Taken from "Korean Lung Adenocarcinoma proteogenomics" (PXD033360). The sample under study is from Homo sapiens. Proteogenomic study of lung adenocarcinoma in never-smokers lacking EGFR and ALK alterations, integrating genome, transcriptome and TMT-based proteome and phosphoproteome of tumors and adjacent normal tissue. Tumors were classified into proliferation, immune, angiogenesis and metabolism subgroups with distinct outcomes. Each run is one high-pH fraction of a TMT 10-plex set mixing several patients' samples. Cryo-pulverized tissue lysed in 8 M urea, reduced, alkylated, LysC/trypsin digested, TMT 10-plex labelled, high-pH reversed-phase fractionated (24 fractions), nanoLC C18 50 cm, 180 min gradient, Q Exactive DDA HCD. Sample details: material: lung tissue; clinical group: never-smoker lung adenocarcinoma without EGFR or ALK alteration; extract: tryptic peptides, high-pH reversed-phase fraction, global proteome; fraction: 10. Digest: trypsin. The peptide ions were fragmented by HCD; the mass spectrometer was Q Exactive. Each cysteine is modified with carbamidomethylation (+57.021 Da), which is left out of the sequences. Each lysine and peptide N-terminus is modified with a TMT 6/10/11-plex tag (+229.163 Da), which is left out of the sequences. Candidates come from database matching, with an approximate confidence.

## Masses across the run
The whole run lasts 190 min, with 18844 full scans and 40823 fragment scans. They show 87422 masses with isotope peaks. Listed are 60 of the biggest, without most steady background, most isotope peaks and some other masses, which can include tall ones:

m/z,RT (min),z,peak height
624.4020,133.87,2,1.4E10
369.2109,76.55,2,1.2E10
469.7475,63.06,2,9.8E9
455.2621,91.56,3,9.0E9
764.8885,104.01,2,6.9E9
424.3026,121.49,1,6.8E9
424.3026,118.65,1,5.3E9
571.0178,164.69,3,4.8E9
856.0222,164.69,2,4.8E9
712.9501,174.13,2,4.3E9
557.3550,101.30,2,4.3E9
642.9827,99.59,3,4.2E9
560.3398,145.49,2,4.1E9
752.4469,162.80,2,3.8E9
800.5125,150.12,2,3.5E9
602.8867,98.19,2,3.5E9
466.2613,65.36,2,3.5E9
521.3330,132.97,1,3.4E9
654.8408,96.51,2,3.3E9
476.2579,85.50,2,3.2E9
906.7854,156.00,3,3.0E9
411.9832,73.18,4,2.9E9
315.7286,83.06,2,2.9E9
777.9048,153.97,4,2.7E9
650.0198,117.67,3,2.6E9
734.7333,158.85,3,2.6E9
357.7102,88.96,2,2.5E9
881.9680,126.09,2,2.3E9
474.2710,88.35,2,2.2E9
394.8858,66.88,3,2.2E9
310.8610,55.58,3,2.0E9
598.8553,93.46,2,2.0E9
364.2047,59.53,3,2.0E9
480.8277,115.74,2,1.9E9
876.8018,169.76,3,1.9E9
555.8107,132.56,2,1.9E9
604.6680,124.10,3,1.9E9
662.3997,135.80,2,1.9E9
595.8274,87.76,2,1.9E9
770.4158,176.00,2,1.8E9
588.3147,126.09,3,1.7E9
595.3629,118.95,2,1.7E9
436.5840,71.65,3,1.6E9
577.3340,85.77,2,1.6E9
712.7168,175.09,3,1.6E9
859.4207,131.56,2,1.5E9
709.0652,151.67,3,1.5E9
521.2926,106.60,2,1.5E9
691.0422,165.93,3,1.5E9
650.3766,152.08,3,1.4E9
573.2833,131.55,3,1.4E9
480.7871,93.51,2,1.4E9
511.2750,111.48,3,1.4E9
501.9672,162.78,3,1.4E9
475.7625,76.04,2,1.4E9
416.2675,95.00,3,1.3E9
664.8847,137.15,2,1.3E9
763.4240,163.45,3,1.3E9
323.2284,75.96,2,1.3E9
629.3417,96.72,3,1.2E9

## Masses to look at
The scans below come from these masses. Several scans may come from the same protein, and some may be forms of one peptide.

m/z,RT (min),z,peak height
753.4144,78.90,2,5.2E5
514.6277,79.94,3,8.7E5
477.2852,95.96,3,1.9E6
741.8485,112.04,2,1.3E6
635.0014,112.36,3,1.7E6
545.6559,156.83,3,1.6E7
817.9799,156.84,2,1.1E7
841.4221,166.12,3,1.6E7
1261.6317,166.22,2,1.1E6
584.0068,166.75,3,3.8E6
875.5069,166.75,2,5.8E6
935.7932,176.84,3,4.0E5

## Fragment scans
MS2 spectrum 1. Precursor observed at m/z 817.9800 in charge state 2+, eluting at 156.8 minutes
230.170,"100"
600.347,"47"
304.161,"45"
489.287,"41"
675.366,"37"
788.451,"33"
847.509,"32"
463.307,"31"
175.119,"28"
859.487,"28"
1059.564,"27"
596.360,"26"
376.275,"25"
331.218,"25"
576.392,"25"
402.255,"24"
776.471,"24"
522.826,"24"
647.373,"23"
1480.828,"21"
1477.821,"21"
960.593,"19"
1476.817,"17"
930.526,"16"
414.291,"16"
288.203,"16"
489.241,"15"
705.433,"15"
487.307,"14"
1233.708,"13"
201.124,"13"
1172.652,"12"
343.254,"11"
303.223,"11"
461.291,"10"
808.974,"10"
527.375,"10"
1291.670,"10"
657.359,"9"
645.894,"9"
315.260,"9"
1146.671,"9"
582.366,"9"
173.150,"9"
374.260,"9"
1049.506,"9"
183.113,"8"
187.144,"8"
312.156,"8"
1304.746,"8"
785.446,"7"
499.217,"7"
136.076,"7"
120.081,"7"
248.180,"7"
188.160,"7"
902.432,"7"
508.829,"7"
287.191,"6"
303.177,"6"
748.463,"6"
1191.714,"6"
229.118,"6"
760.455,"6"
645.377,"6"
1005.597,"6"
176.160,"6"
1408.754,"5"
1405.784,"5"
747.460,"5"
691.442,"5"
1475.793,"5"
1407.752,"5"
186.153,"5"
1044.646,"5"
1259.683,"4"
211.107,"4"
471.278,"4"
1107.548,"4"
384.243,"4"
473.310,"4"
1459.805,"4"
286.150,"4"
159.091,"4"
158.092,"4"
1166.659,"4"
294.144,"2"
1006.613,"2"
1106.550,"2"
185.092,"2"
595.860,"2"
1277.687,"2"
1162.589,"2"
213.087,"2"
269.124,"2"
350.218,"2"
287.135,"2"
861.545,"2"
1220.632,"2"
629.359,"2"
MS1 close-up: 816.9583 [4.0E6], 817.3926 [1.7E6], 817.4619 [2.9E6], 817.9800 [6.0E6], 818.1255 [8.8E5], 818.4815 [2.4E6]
Suggested sequence: TASWLAAELSK, probability 0.99
Protein: ATP-dependent RNA helicase DDX19A (DDX19A, Q9NUU7) (or a close relative)
Matched peaks: 159.091 -> W immonium | 183.113 -> internal LS-H2O | 201.124 -> internal LS | 230.170 -> whole tag | 303.223 -> a(1) | 331.218 -> b(1) | 374.260 -> a(2) | 376.275 -> y(1) | 384.243 -> b(2)-H2O | 402.255 -> b(2) | 461.291 -> a(3) | 463.307 -> y(2) | 471.278 -> b(3)-H2O | 489.287 -> b(3) | 576.392 -> y(3) | 647.373 -> a(4) | 657.359 -> b(4)-H2O | 675.366 -> b(4) | 705.433 -> y(4) | 760.455 -> a(5) | 776.471 -> y(5) | 788.451 -> b(5) | 808.974 -> precursor-H2O 2+ | 847.509 -> y(6) | 859.487 -> b(6) | 930.526 -> b(7) | 960.593 -> y(7) | 1059.564 -> b(8) | 1146.671 -> y(8) | 1172.652 -> b(9) | 1233.708 -> y(9) | 1259.683 -> b(10) | 1304.746 -> y(10)
Likely co-fragmented peptide: KVEGTAFVIFGIQDGEQR, 3+, precursor 818.12. Ions: 175.119 -> y(1) | 303.177 -> y(2) | 489.241 -> y(4) | 902.432 -> y(8) | 1044.646 -> b(6) | 1049.506 -> y(9) | 1162.589 -> y(10) | 1191.714 -> b(7)

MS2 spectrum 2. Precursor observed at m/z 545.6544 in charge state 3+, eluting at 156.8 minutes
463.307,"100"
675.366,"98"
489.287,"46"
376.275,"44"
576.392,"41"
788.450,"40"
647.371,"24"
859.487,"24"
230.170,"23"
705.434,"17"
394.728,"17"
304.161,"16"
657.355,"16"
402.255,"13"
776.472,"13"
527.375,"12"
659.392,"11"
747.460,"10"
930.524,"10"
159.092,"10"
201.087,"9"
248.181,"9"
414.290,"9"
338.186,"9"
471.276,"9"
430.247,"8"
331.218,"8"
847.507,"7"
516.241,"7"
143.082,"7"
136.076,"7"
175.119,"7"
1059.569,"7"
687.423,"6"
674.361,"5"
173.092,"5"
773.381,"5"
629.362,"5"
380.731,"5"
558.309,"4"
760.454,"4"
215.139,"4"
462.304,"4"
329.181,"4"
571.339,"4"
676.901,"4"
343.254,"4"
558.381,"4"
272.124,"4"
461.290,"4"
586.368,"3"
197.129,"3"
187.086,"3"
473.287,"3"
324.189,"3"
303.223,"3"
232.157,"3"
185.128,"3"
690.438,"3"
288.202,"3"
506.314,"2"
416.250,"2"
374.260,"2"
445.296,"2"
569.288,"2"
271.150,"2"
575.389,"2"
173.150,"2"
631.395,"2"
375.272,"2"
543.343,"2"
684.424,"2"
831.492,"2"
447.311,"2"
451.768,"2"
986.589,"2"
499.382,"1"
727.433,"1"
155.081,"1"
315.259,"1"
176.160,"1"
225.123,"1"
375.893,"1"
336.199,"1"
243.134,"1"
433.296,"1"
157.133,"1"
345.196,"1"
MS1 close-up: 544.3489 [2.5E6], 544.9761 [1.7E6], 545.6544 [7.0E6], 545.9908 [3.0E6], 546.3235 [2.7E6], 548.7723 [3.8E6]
The same neutral mass as scan 1, at another charge and at about the same time. The peaks in common include that scan's b(7), b(8), y(1), y(2), y(3), y(4), y(5) and y(6).
Suggested sequence: TASWLAAELSK, probability 0.99
Protein: ATP-dependent RNA helicase DDX19A (DDX19A, Q9NUU7) (or a close relative)
Matched peaks: 143.082 -> internal AA | 157.133 -> internal LA-CO | 159.092 -> W immonium | 173.092 -> internal AE-CO | 185.128 -> internal LA | 201.087 -> internal AE | 215.139 -> internal EL-CO | 225.123 -> internal EL-H2O | 230.170 -> whole tag | 232.157 -> y(2) 2+ | 243.134 -> internal EL | 272.124 -> internal AAE | 303.223 -> a(1) | 331.218 -> b(1) | 374.260 -> a(2) | 376.275 -> y(1) | 402.255 -> b(2) | 445.296 -> y(2)-H2O | 461.290 -> a(3) | 463.307 -> y(2) | 471.276 -> b(3)-H2O | 489.287 -> b(3) | 558.381 -> y(3)-H2O | 576.392 -> y(3) | 647.371 -> a(4) | 657.355 -> b(4)-H2O | 675.366 -> b(4) | 687.423 -> y(4)-H2O | 705.434 -> y(4) | 760.454 -> a(5) | 776.472 -> y(5) | 788.450 -> b(5) | 831.492 -> a(6) | 847.507 -> y(6) | 859.487 -> b(6) | 930.524 -> b(7) | 1059.569 -> b(8)
Likely co-fragmented peptide: IALYGLGSIPDER, 3+, precursor 544.98. Ions: 175.119 -> y(1) | 304.161 -> y(2) | 414.290 -> b(2) | 516.241 -> y(4) | 527.375 -> b(3) | 690.438 -> b(4) | 747.460 -> b(5) | 773.381 -> y(7)

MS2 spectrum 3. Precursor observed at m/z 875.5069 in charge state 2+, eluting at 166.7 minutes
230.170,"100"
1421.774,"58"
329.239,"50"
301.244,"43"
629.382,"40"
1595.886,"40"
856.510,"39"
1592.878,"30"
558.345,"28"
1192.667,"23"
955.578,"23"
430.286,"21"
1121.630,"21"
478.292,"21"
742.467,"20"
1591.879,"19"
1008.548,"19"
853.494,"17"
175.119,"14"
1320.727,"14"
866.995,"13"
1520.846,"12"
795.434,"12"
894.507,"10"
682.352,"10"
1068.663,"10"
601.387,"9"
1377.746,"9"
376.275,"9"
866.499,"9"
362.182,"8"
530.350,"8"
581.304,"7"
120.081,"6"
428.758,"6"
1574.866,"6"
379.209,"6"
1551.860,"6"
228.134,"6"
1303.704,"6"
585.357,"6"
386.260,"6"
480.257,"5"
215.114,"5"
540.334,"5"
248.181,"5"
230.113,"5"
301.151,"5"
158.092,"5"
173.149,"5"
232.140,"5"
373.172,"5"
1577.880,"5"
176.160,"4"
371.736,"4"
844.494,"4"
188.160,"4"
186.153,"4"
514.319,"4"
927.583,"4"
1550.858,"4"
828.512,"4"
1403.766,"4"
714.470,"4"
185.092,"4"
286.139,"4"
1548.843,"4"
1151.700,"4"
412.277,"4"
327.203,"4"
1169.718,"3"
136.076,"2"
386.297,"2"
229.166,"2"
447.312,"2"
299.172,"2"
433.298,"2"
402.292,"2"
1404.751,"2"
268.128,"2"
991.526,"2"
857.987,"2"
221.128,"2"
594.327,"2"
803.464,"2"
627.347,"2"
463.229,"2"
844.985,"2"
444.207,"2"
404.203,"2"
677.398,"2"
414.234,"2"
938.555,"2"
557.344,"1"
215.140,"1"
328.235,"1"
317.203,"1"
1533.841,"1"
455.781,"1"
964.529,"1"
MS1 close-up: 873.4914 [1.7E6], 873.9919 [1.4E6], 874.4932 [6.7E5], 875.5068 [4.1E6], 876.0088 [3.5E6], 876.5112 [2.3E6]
Suggested sequence: VTQALNVLTTTFGR, probability 0.99
Protein: Integrator complex assembly factor BRAT1 (BRAT1, Q6PJG6)
Matched peaks: 120.081 -> F immonium | 158.092 -> y(1)-NH3 | 175.119 -> y(1) | 215.114 -> y(2)-NH3 | 215.140 -> internal LT | 228.134 -> internal LN | 230.113 -> internal TQ | 230.170 -> whole tag | 232.140 -> y(2) | 299.172 -> internal ALN | 301.151 -> internal TQA | 301.244 -> a(1) | 327.203 -> internal LNV | 329.239 -> b(1) | 362.182 -> y(3)-NH3 | 379.209 -> y(3) | 402.292 -> a(2) | 412.277 -> b(2)-H2O | 414.234 -> internal TQAL | 430.286 -> b(2) | 463.229 -> y(4)-NH3 | 480.257 -> y(4) | 530.350 -> a(3) | 540.334 -> b(3)-H2O | 558.345 -> b(3) | 581.304 -> y(5) | 601.387 -> a(4) | 629.382 -> b(4) | 682.352 -> y(6) | 714.470 -> a(5) | 742.467 -> b(5) | 795.434 -> y(7) | 828.512 -> a(6) | 856.510 -> b(6) | 866.499 -> precursor-H2O 2+ | 866.995 -> precursor-NH3 2+ | 894.507 -> y(8) | 927.583 -> a(7) | 938.555 -> b(7)-NH3 | 955.578 -> b(7) | 991.526 -> y(9)-NH3 | 1008.548 -> y(9) | 1068.663 -> b(8) | 1121.630 -> y(10) | 1151.700 -> b(9)-H2O | 1169.718 -> b(9) | 1192.667 -> y(11) | 1303.704 -> y(12)-NH3 | 1320.727 -> y(12) | 1403.766 -> y(13)-H2O | 1404.751 -> y(13)-NH3 | 1421.774 -> y(13)

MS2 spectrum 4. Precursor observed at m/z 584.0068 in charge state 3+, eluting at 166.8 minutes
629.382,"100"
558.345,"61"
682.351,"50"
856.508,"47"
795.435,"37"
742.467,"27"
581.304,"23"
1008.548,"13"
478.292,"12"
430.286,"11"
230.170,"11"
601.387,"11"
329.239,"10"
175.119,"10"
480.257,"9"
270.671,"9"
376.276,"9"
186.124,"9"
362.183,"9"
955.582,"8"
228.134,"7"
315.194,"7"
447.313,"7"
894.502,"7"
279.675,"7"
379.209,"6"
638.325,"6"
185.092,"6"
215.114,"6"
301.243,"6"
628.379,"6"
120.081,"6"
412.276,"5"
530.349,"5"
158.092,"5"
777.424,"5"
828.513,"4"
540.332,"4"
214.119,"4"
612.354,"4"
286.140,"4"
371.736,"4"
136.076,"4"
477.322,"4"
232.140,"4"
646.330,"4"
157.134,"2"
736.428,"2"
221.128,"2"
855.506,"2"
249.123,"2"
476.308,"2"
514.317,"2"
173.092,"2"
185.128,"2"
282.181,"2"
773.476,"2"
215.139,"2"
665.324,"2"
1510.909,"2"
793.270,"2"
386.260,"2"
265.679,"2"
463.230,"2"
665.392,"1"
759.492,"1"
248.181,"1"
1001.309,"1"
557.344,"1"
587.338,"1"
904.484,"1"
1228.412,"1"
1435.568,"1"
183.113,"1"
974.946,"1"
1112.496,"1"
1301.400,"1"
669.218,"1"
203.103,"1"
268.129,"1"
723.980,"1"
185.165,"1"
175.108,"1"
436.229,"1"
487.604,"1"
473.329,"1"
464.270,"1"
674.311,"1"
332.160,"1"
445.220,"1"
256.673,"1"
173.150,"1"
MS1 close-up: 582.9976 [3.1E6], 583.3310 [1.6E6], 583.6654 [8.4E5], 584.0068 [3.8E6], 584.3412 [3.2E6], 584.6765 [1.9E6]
The same neutral mass as scan 3, at another charge and at about the same time. The peaks in common include scan 3's y(2), y(3), y(4), y(5), y(6), y(7), y(8) and y(9).
Suggested sequence: VTQALNVLTTTFGR, probability 0.99
Protein: Integrator complex assembly factor BRAT1 (BRAT1, Q6PJG6)
Matched peaks: 120.081 -> F immonium | 157.134 -> internal AL-CO | 158.092 -> y(1)-NH3 | 175.108 -> internal TT-CO | 175.119 -> y(1) | 185.092 -> internal TT-H2O | 185.128 -> internal AL | 186.124 -> internal NV-CO | 203.103 -> internal TT | 214.119 -> internal NV | 215.114 -> y(2)-NH3 | 215.139 -> internal LT | 221.128 -> internal TF-CO | 228.134 -> internal LN | 230.170 -> whole tag | 232.140 -> y(2) | 249.123 -> internal TF | 301.243 -> a(1) | 329.239 -> b(1) | 362.183 -> y(3)-NH3 | 379.209 -> y(3) | 412.276 -> b(2)-H2O | 430.286 -> b(2) | 463.230 -> y(4)-NH3 | 480.257 -> y(4) | 530.349 -> a(3) | 540.332 -> b(3)-H2O | 558.345 -> b(3) | 581.304 -> y(5) | 601.387 -> a(4) | 612.354 -> b(4)-NH3 | 629.382 -> b(4) | 665.324 -> y(6)-NH3 | 682.351 -> y(6) | 742.467 -> b(5) | 777.424 -> y(7)-H2O | 795.435 -> y(7) | 828.513 -> a(6) | 856.508 -> b(6) | 894.502 -> y(8) | 955.582 -> b(7) | 1008.548 -> y(9)

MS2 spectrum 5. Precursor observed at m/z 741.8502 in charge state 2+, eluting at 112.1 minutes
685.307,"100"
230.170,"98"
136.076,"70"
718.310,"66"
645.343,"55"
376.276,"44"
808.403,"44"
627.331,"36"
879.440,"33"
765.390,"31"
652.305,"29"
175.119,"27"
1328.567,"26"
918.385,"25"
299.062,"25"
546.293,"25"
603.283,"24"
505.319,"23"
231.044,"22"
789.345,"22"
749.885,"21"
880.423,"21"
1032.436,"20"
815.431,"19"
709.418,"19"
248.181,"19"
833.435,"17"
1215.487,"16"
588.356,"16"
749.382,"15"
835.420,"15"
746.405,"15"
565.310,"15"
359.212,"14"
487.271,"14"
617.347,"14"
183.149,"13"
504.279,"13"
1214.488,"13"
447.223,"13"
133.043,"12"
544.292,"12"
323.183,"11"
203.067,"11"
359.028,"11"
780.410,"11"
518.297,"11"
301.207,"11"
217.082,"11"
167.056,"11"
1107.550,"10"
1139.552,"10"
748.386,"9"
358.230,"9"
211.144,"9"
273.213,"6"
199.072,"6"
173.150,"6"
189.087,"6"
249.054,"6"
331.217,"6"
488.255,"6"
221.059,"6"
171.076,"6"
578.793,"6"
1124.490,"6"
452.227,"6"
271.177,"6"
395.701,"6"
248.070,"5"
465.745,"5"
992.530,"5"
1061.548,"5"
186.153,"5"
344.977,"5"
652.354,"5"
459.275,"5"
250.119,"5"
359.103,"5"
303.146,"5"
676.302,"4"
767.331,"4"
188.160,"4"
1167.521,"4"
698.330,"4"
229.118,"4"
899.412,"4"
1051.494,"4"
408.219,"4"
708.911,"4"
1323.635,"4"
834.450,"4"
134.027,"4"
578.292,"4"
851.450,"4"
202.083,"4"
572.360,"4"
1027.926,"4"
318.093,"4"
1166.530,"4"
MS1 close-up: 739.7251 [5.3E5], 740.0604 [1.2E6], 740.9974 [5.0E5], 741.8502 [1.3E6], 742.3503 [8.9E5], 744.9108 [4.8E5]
Suggested sequence: EEDDAENYRL, probability 0.99
Protein: Dimethyladenosine transferase 1, mitochondrial (TFB1M, Q8WVM0)
Matched peaks: 136.076 -> Y immonium | 230.170 -> whole tag | 271.177 -> y(2)-NH3 | 331.217 -> a(1) | 359.212 -> b(1) | 488.255 -> b(2) | 565.310 -> y(4) | 603.283 -> b(3) | 676.302 -> b(9) 2+ | 718.310 -> b(4) | 765.390 -> y(6) | 789.345 -> b(5) | 880.423 -> y(7) | 918.385 -> b(6) | 1032.436 -> b(7) | 1124.490 -> y(9)

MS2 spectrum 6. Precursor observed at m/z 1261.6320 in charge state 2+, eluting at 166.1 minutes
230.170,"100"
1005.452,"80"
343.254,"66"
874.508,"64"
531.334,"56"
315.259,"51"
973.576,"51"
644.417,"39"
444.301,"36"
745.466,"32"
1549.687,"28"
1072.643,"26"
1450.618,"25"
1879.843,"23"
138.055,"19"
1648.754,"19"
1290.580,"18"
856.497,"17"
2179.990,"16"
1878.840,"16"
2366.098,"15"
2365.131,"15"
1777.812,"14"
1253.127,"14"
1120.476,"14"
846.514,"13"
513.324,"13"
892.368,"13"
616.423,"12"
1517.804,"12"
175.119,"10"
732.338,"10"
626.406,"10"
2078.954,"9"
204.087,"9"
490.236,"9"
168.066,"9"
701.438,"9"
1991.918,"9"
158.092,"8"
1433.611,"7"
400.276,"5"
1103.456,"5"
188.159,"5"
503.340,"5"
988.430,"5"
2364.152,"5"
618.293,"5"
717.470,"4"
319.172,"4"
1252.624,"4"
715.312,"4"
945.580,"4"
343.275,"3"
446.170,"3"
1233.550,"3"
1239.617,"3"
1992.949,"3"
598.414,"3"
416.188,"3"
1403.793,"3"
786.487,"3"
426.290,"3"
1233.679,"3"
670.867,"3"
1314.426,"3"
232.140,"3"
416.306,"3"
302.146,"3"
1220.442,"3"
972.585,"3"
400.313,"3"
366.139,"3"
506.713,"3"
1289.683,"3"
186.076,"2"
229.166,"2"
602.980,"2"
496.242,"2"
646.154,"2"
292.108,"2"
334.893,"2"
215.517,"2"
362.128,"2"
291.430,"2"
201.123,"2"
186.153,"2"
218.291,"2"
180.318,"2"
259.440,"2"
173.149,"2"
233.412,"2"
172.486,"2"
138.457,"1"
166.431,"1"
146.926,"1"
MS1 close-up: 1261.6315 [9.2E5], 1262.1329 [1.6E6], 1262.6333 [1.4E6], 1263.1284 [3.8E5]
Suggested sequence: ITSLTEVVCGLDLCNQGNSGR, probability 0.99
Protein: Urokinase plasminogen activator surface receptor (PLAUR, Q03405)
Matched peaks: 158.092 -> y(1)-NH3 | 175.119 -> y(1) | 201.123 -> internal SL | 230.170 -> whole tag | 232.140 -> y(2) | 302.146 -> y(3)-NH3 | 315.259 -> a(1) | 319.172 -> y(3) | 343.254 -> b(1) | 416.188 -> y(4)-NH3 | 416.306 -> a(2) | 426.290 -> b(2)-H2O | 444.301 -> b(2) | 446.170 -> internal CGLD | 490.236 -> y(5) | 503.340 -> a(3) | 513.324 -> b(3)-H2O | 531.334 -> b(3) | 616.423 -> a(4) | 618.293 -> y(6) | 626.406 -> b(4)-H2O | 644.417 -> b(4) | 715.312 -> y(7)-NH3 | 717.470 -> a(5) | 732.338 -> y(7) | 745.466 -> b(5) | 846.514 -> a(6) | 856.497 -> b(6)-H2O | 874.508 -> b(6) | 892.368 -> y(8) | 945.580 -> a(7) | 973.576 -> b(7) | 988.430 -> y(9)-NH3 | 1005.452 -> y(9) | 1072.643 -> b(8) | 1103.456 -> y(10)-NH3 | 1120.476 -> y(10) | 1252.624 -> precursor-H2O 2+ | 1253.127 -> precursor-NH3 2+ | 1290.580 -> y(12) | 1450.618 -> y(13) | 1517.804 -> b(12) | 1549.687 -> y(14) | 1648.754 -> y(15) | 1878.840 -> y(17) | 1879.843 -> y(17) 13C | 1991.918 -> y(18) | 2078.954 -> y(19) | 2179.990 -> y(20)

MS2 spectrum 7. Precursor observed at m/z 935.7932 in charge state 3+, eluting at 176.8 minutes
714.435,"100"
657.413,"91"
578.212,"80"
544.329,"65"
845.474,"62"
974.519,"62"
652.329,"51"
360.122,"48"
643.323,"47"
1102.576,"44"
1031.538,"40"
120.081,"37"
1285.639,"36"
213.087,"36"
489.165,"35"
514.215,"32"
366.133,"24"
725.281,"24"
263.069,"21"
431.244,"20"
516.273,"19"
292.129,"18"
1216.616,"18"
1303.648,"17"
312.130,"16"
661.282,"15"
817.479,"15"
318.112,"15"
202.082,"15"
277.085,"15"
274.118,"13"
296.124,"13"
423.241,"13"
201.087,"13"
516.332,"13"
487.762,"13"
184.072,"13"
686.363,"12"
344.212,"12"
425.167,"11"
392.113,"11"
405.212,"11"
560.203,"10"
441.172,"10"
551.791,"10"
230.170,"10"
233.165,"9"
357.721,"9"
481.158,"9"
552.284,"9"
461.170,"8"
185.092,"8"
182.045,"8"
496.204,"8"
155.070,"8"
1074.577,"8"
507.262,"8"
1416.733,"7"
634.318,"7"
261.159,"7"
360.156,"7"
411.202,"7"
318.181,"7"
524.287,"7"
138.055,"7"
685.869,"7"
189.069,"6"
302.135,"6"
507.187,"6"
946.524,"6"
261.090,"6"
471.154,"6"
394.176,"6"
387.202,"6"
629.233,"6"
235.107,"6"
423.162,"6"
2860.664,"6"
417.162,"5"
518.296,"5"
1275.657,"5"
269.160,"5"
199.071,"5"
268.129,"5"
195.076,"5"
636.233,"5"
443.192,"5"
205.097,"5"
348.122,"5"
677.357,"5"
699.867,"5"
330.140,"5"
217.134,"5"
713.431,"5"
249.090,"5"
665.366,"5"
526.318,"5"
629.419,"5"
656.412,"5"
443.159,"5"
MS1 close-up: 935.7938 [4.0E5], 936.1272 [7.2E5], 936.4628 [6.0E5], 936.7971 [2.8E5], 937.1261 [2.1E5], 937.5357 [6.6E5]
Suggested sequence: NSLLGMEGANSIFSGFLLFPDM(+15.99)EA, probability 0.99
Protein: Complement C1q subcomponent subunit B (C1QB, P02746)
Matched peaks: 120.081 -> F immonium | 184.072 -> internal NS-H2O | 185.092 -> internal PD-CO | 189.069 -> internal GM | 201.087 -> y(2)-H2O | 202.082 -> internal NS | 205.097 -> internal GF | 213.087 -> internal PD | 230.170 -> whole tag | 233.165 -> internal IF-CO | 235.107 -> internal FS | 249.090 -> internal M(+15.99)E-CO | 261.090 -> internal ME | 261.159 -> internal IF | 263.069 -> internal DM(+15.99) | 274.118 -> internal FSG-H2O | 277.085 -> internal M(+15.99)E | 292.129 -> internal FSG | 302.135 -> y(3)-CH4SO | 318.112 -> internal GME | 318.181 -> internal GFL | 330.140 -> internal GANS | 344.212 -> b(1) | 348.122 -> y(3)-H2O | 360.122 -> internal PDM(+15.99) | 360.156 -> internal FPD | 366.133 -> y(3) | 392.113 -> internal DM(+15.99)E | 405.212 -> internal IFSG | 417.162 -> y(4)-CH4SO | 431.244 -> b(2) | 481.158 -> y(4) | 489.165 -> internal PDM(+15.99)E | 507.187 -> internal FPDM(+15.99) | 514.215 -> y(5)-CH4SO | 516.332 -> a(3) | 526.318 -> b(3)-H2O | 544.329 -> b(3) | 560.203 -> y(5)-H2O | 578.212 -> y(5) | 629.419 -> a(4) | 657.413 -> b(4) | 661.282 -> y(6)-CH4SO | 714.435 -> b(5) | 725.281 -> y(6) | 817.479 -> a(6) | 845.474 -> b(6) | 946.524 -> a(7) | 974.519 -> b(7) | 1031.538 -> b(8) | 1074.577 -> a(9) | 1102.576 -> b(9) | 1216.616 -> b(10) | 1275.657 -> a(11) | 1285.639 -> b(11)-H2O | 1303.648 -> b(11) | 1416.733 -> b(12)

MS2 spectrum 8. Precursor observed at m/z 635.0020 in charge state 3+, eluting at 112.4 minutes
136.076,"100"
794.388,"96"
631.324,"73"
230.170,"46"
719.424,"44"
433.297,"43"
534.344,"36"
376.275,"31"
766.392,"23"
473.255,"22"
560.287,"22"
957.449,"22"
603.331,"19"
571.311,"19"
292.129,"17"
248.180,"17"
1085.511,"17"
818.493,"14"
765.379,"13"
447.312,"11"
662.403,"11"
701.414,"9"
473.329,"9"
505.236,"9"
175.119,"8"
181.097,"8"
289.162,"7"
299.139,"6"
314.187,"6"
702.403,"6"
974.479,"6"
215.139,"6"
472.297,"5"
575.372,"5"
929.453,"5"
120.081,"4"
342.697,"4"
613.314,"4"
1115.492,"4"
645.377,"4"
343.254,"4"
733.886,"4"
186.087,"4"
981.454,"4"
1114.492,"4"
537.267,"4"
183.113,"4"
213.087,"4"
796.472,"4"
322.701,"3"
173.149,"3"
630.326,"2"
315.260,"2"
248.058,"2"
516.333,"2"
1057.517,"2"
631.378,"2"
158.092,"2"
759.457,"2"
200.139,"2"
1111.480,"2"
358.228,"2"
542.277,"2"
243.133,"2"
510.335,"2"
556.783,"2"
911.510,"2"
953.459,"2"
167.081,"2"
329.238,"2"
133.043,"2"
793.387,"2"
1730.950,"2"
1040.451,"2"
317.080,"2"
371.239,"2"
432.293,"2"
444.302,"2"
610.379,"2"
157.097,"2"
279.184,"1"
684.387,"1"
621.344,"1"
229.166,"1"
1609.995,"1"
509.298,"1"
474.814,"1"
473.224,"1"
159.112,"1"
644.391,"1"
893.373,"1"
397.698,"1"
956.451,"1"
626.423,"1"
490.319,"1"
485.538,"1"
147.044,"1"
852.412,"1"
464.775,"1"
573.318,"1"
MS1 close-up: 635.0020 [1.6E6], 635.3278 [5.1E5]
Suggested sequence: GADSAYYQVGQTGK, probability 0.99
Protein: 1-phosphatidylinositol 3-phosphate 5-kinase (PIKFYVE, Q9Y2I7)
Matched peaks: 136.076 -> Y immonium | 157.097 -> internal VG | 158.092 -> internal GQ-CO | 186.087 -> internal GQ | 230.170 -> whole tag | 292.129 -> internal YQ | 322.701 -> y(4)-H2O 2+ | 358.228 -> b(2) | 376.275 -> y(1) | 433.297 -> y(2) | 464.775 -> y(7)-H2O 2+ | 473.255 -> b(3) | 516.333 -> y(3)-H2O | 534.344 -> y(3) | 542.277 -> b(4)-H2O | 560.287 -> b(4) | 603.331 -> a(5) | 613.314 -> b(5)-H2O | 631.324 -> b(5) | 644.391 -> y(4)-H2O | 645.377 -> y(4)-NH3 | 662.403 -> y(4) | 701.414 -> y(5)-H2O | 702.403 -> y(5)-NH3 | 719.424 -> y(5) | 766.392 -> a(6) | 794.388 -> b(6) | 818.493 -> y(6) | 929.453 -> a(7) | 957.449 -> b(7) | 1057.517 -> a(8) | 1085.511 -> b(8)

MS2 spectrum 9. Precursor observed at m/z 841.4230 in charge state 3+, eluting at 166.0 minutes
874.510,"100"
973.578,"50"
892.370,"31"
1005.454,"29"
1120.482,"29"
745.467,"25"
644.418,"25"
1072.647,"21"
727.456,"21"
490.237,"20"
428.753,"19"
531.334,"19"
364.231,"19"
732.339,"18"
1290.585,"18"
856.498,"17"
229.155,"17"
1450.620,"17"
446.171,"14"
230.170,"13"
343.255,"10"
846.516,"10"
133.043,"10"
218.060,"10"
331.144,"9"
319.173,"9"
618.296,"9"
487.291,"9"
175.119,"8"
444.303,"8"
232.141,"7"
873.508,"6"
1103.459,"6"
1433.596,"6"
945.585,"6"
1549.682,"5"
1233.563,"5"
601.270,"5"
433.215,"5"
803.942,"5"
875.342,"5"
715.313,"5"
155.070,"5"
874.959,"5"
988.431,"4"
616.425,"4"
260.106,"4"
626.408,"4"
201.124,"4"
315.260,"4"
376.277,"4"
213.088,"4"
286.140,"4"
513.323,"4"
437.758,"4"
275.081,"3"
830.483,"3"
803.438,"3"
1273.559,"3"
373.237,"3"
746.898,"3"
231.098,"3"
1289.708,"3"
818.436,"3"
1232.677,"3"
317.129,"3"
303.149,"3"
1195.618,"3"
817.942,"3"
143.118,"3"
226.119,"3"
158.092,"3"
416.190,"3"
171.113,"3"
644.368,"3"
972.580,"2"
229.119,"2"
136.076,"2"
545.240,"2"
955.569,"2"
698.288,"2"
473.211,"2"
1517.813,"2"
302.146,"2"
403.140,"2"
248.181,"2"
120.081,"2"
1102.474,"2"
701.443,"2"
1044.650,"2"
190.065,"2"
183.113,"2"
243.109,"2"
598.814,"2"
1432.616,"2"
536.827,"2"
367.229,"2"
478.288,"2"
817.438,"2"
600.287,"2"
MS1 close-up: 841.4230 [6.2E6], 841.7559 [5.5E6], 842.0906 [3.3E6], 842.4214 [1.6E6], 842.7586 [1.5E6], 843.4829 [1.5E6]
The same neutral mass as scan 6, at another charge and at about the same time. The peaks in common include that scan's y(6), y(7), y(8), y(9), y(10), y(12), y(13) and y(14).
Suggested sequence: ITSLTEVVCGLDLCNQGNSGR, probability 0.99
Protein: Urokinase plasminogen activator surface receptor (PLAUR, Q03405)
Matched peaks: 133.043 -> C(cam) immonium | 143.118 -> internal GL-CO | 158.092 -> y(1)-NH3 | 171.113 -> internal GL | 175.119 -> y(1) | 183.113 -> internal SL-H2O | 190.065 -> internal CG-CO | 201.124 -> internal SL | 213.088 -> internal TE-H2O | 218.060 -> internal CG | 229.119 -> internal EV | 230.170 -> whole tag | 231.098 -> internal TE | 232.141 -> y(2) | 243.109 -> internal NQ | 260.106 -> internal VC | 275.081 -> internal CN | 286.140 -> internal GLD | 302.146 -> y(3)-NH3 | 315.260 -> a(1) | 317.129 -> internal VCG | 319.173 -> y(3) | 331.144 -> internal CGL | 343.255 -> b(1) | 403.140 -> internal CNQ | 416.190 -> y(4)-NH3 | 433.215 -> y(4) | 444.303 -> b(2) | 446.171 -> internal CGLD | 473.211 -> y(5)-NH3 | 490.237 -> y(5) | 513.323 -> b(3)-H2O | 531.334 -> b(3) | 600.287 -> y(6)-H2O | 601.270 -> y(6)-NH3 | 616.425 -> a(4) | 618.296 -> y(6) | 626.408 -> b(4)-H2O | 644.418 -> b(4) | 715.313 -> y(7)-NH3 | 727.456 -> b(5)-H2O | 732.339 -> y(7) | 745.467 -> b(5) | 846.516 -> a(6) | 856.498 -> b(6)-H2O | 874.510 -> b(6) | 875.342 -> y(8)-NH3 | 892.370 -> y(8) | 945.585 -> a(7) | 955.569 -> b(7)-H2O | 973.578 -> b(7) | 988.431 -> y(9)-NH3 | 1005.454 -> y(9) | 1044.650 -> a(8) | 1072.647 -> b(8) | 1102.474 -> y(10)-H2O | 1103.459 -> y(10)-NH3 | 1120.482 -> y(10) | 1232.677 -> b(9) | 1233.563 -> y(11) | 1273.559 -> y(12)-NH3 | 1289.708 -> b(10) | 1290.585 -> y(12) | 1432.616 -> y(13)-H2O | 1433.596 -> y(13)-NH3 | 1450.620 -> y(13) | 1517.813 -> b(12) | 1549.682 -> y(14)

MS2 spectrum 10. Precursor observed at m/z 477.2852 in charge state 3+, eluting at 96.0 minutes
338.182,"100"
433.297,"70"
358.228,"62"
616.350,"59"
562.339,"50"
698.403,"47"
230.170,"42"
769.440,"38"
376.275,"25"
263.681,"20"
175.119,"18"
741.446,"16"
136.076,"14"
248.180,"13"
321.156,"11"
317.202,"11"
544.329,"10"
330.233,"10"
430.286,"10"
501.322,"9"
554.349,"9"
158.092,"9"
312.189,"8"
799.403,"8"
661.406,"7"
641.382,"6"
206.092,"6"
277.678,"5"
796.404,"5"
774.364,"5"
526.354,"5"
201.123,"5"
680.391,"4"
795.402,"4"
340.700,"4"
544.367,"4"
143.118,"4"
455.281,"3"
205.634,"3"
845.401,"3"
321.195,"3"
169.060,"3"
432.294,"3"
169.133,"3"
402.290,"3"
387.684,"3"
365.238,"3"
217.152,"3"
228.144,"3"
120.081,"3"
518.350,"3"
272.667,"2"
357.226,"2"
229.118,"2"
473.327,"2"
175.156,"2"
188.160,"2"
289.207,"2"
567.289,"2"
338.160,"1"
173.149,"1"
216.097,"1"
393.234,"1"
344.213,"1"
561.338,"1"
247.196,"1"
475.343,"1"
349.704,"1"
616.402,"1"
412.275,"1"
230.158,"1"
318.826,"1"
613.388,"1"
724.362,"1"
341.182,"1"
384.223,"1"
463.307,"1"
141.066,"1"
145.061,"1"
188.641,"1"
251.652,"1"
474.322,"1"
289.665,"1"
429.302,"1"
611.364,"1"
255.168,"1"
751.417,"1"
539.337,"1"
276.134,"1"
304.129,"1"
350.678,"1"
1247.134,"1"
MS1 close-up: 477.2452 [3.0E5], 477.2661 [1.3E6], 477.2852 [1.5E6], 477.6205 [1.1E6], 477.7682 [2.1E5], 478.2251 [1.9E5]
Suggested sequence: QPVSGAVEGK, probability 0.99
Protein: Caveolae-associated protein 2 (CAVIN2, O95810)
Matched peaks: 145.061 -> internal SG | 188.641 -> y(1) 2+ | 201.123 -> internal VE-CO | 216.097 -> internal SGA | 217.152 -> y(2) 2+ | 229.118 -> internal VE | 230.170 -> whole tag | 272.667 -> y(3)-H2O 2+ | 330.233 -> a(1) | 341.182 -> internal PVSG | 358.228 -> b(1) | 376.275 -> y(1) | 433.297 -> y(2) | 455.281 -> b(2) | 526.354 -> a(3) | 544.329 -> y(3)-H2O | 554.349 -> b(3) | 562.339 -> y(3) | 613.388 -> a(4) | 641.382 -> b(4) | 661.406 -> y(4) | 680.391 -> b(5)-H2O | 698.403 -> b(5) | 741.446 -> a(6) | 769.440 -> b(6)

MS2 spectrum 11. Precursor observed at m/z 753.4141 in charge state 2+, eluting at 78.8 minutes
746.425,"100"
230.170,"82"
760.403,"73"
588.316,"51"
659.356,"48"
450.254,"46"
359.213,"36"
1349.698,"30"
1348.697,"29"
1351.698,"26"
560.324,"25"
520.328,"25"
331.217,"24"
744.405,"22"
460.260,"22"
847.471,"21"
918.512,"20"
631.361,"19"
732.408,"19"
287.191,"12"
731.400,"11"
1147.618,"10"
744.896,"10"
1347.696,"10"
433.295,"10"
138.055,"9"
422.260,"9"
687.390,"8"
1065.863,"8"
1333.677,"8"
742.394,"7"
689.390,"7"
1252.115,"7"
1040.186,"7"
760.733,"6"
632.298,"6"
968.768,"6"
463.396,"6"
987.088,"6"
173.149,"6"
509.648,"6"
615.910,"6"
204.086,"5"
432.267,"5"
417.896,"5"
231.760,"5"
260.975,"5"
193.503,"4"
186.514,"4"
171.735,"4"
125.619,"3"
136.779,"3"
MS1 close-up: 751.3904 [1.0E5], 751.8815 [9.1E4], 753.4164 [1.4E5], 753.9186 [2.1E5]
Suggested sequence: ETQATPESGK, probability 0.99
Protein: Diacylglycerol kinase theta (DGKQ, P52824)
Matched peaks: 230.170 -> whole tag | 331.217 -> a(1) | 359.213 -> b(1) | 432.267 -> a(2) | 433.295 -> y(2) | 460.260 -> b(2) | 520.328 -> y(3) | 560.324 -> a(3) | 588.316 -> b(3) | 631.361 -> y(4)-H2O | 659.356 -> b(4) | 732.408 -> a(5) | 742.394 -> b(5)-H2O | 744.405 -> precursor-H2O 2+ | 744.896 -> precursor-NH3 2+ | 746.425 -> y(5) | 760.403 -> b(5) | 847.471 -> y(6) | 918.512 -> y(7) | 1147.618 -> y(9)

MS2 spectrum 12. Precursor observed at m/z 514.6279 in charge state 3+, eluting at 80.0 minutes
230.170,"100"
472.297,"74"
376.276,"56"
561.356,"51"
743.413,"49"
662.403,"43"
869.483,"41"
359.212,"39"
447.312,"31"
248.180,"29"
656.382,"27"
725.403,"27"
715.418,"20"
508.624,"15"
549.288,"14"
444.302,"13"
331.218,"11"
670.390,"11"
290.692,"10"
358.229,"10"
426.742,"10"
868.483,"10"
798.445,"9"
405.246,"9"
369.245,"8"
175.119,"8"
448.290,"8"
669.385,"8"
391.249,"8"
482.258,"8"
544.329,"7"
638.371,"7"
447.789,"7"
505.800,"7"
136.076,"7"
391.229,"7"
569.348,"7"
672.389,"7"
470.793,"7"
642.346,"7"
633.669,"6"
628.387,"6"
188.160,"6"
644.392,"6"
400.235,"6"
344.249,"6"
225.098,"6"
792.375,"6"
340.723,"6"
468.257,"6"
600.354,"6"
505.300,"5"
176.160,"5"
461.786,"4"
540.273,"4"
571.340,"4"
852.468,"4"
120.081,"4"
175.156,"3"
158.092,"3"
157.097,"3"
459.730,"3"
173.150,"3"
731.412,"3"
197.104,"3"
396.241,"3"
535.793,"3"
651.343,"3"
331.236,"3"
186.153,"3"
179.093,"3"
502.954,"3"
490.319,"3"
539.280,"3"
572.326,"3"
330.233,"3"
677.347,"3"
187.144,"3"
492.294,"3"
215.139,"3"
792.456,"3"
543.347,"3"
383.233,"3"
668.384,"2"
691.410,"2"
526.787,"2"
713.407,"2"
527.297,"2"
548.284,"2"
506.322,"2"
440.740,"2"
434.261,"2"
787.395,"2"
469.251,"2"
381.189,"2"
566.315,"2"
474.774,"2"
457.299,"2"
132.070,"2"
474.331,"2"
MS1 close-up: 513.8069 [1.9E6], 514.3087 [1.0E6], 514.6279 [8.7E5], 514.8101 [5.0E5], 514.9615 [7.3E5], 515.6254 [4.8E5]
Suggested sequence: ELPSSHTNAK, probability 0.99
Protein: FAST kinase domain-containing protein 2, mitochondrial (FASTKD2, Q9NYY8)
Matched peaks: 197.104 -> internal SH-CO | 225.098 -> internal SH | 230.170 -> whole tag | 331.218 -> a(1) | 359.212 -> b(1) | 376.276 -> y(1) | 391.229 -> y(5)-H2O 2+ | 400.235 -> y(5) 2+ | 440.740 -> b(6) 2+ | 444.302 -> a(2) | 447.312 -> y(2) | 472.297 -> b(2) | 482.258 -> b(7)-H2O 2+ | 508.624 -> precursor-H2O 3+ | 526.787 -> y(8)-H2O 2+ | 535.793 -> y(8) 2+ | 539.280 -> b(8)-H2O 2+ | 543.347 -> y(3)-H2O | 544.329 -> y(3)-NH3 | 548.284 -> b(8) 2+ | 561.356 -> y(3) | 569.348 -> b(3) | 628.387 -> a(4) | 638.371 -> b(4)-H2O | 644.392 -> y(4)-H2O | 656.382 -> b(4) | 662.403 -> y(4) | 715.418 -> a(5) | 725.403 -> b(5)-H2O | 743.413 -> b(5) | 868.483 -> y(6)-H2O

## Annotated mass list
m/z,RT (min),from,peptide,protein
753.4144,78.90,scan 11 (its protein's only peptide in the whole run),ETQATPESGK,DGKQ (rests on one peptide)
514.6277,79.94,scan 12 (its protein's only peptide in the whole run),ELPSSHTNAK,FASTKD2 (rests on one peptide)
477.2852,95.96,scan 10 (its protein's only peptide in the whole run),QPVSGAVEGK,CAVIN2 (rests on one peptide)
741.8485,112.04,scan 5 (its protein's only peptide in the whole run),EEDDAENYRL,TFB1M (rests on one peptide)
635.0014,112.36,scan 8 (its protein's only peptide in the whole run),GADSAYYQVGQTGK,PIKFYVE (rests on one peptide)
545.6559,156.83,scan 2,TASWLAAELSK,DDX19A (or a close relative)
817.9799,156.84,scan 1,TASWLAAELSK,DDX19A (or a close relative)
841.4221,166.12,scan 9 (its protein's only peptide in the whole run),ITSLTEVVCGLDLCNQGNSGR,PLAUR (rests on one peptide)
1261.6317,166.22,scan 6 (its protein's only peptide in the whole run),ITSLTEVVCGLDLCNQGNSGR,PLAUR (rests on one peptide)
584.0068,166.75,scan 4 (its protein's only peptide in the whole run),VTQALNVLTTTFGR,BRAT1 (rests on one peptide)
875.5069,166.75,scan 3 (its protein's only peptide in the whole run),VTQALNVLTTTFGR,BRAT1 (rests on one peptide)
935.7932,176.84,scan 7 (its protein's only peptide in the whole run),NSLLGMEGANSIFSGFLLFPDM(+15.99)EA,C1QB (rests on one peptide)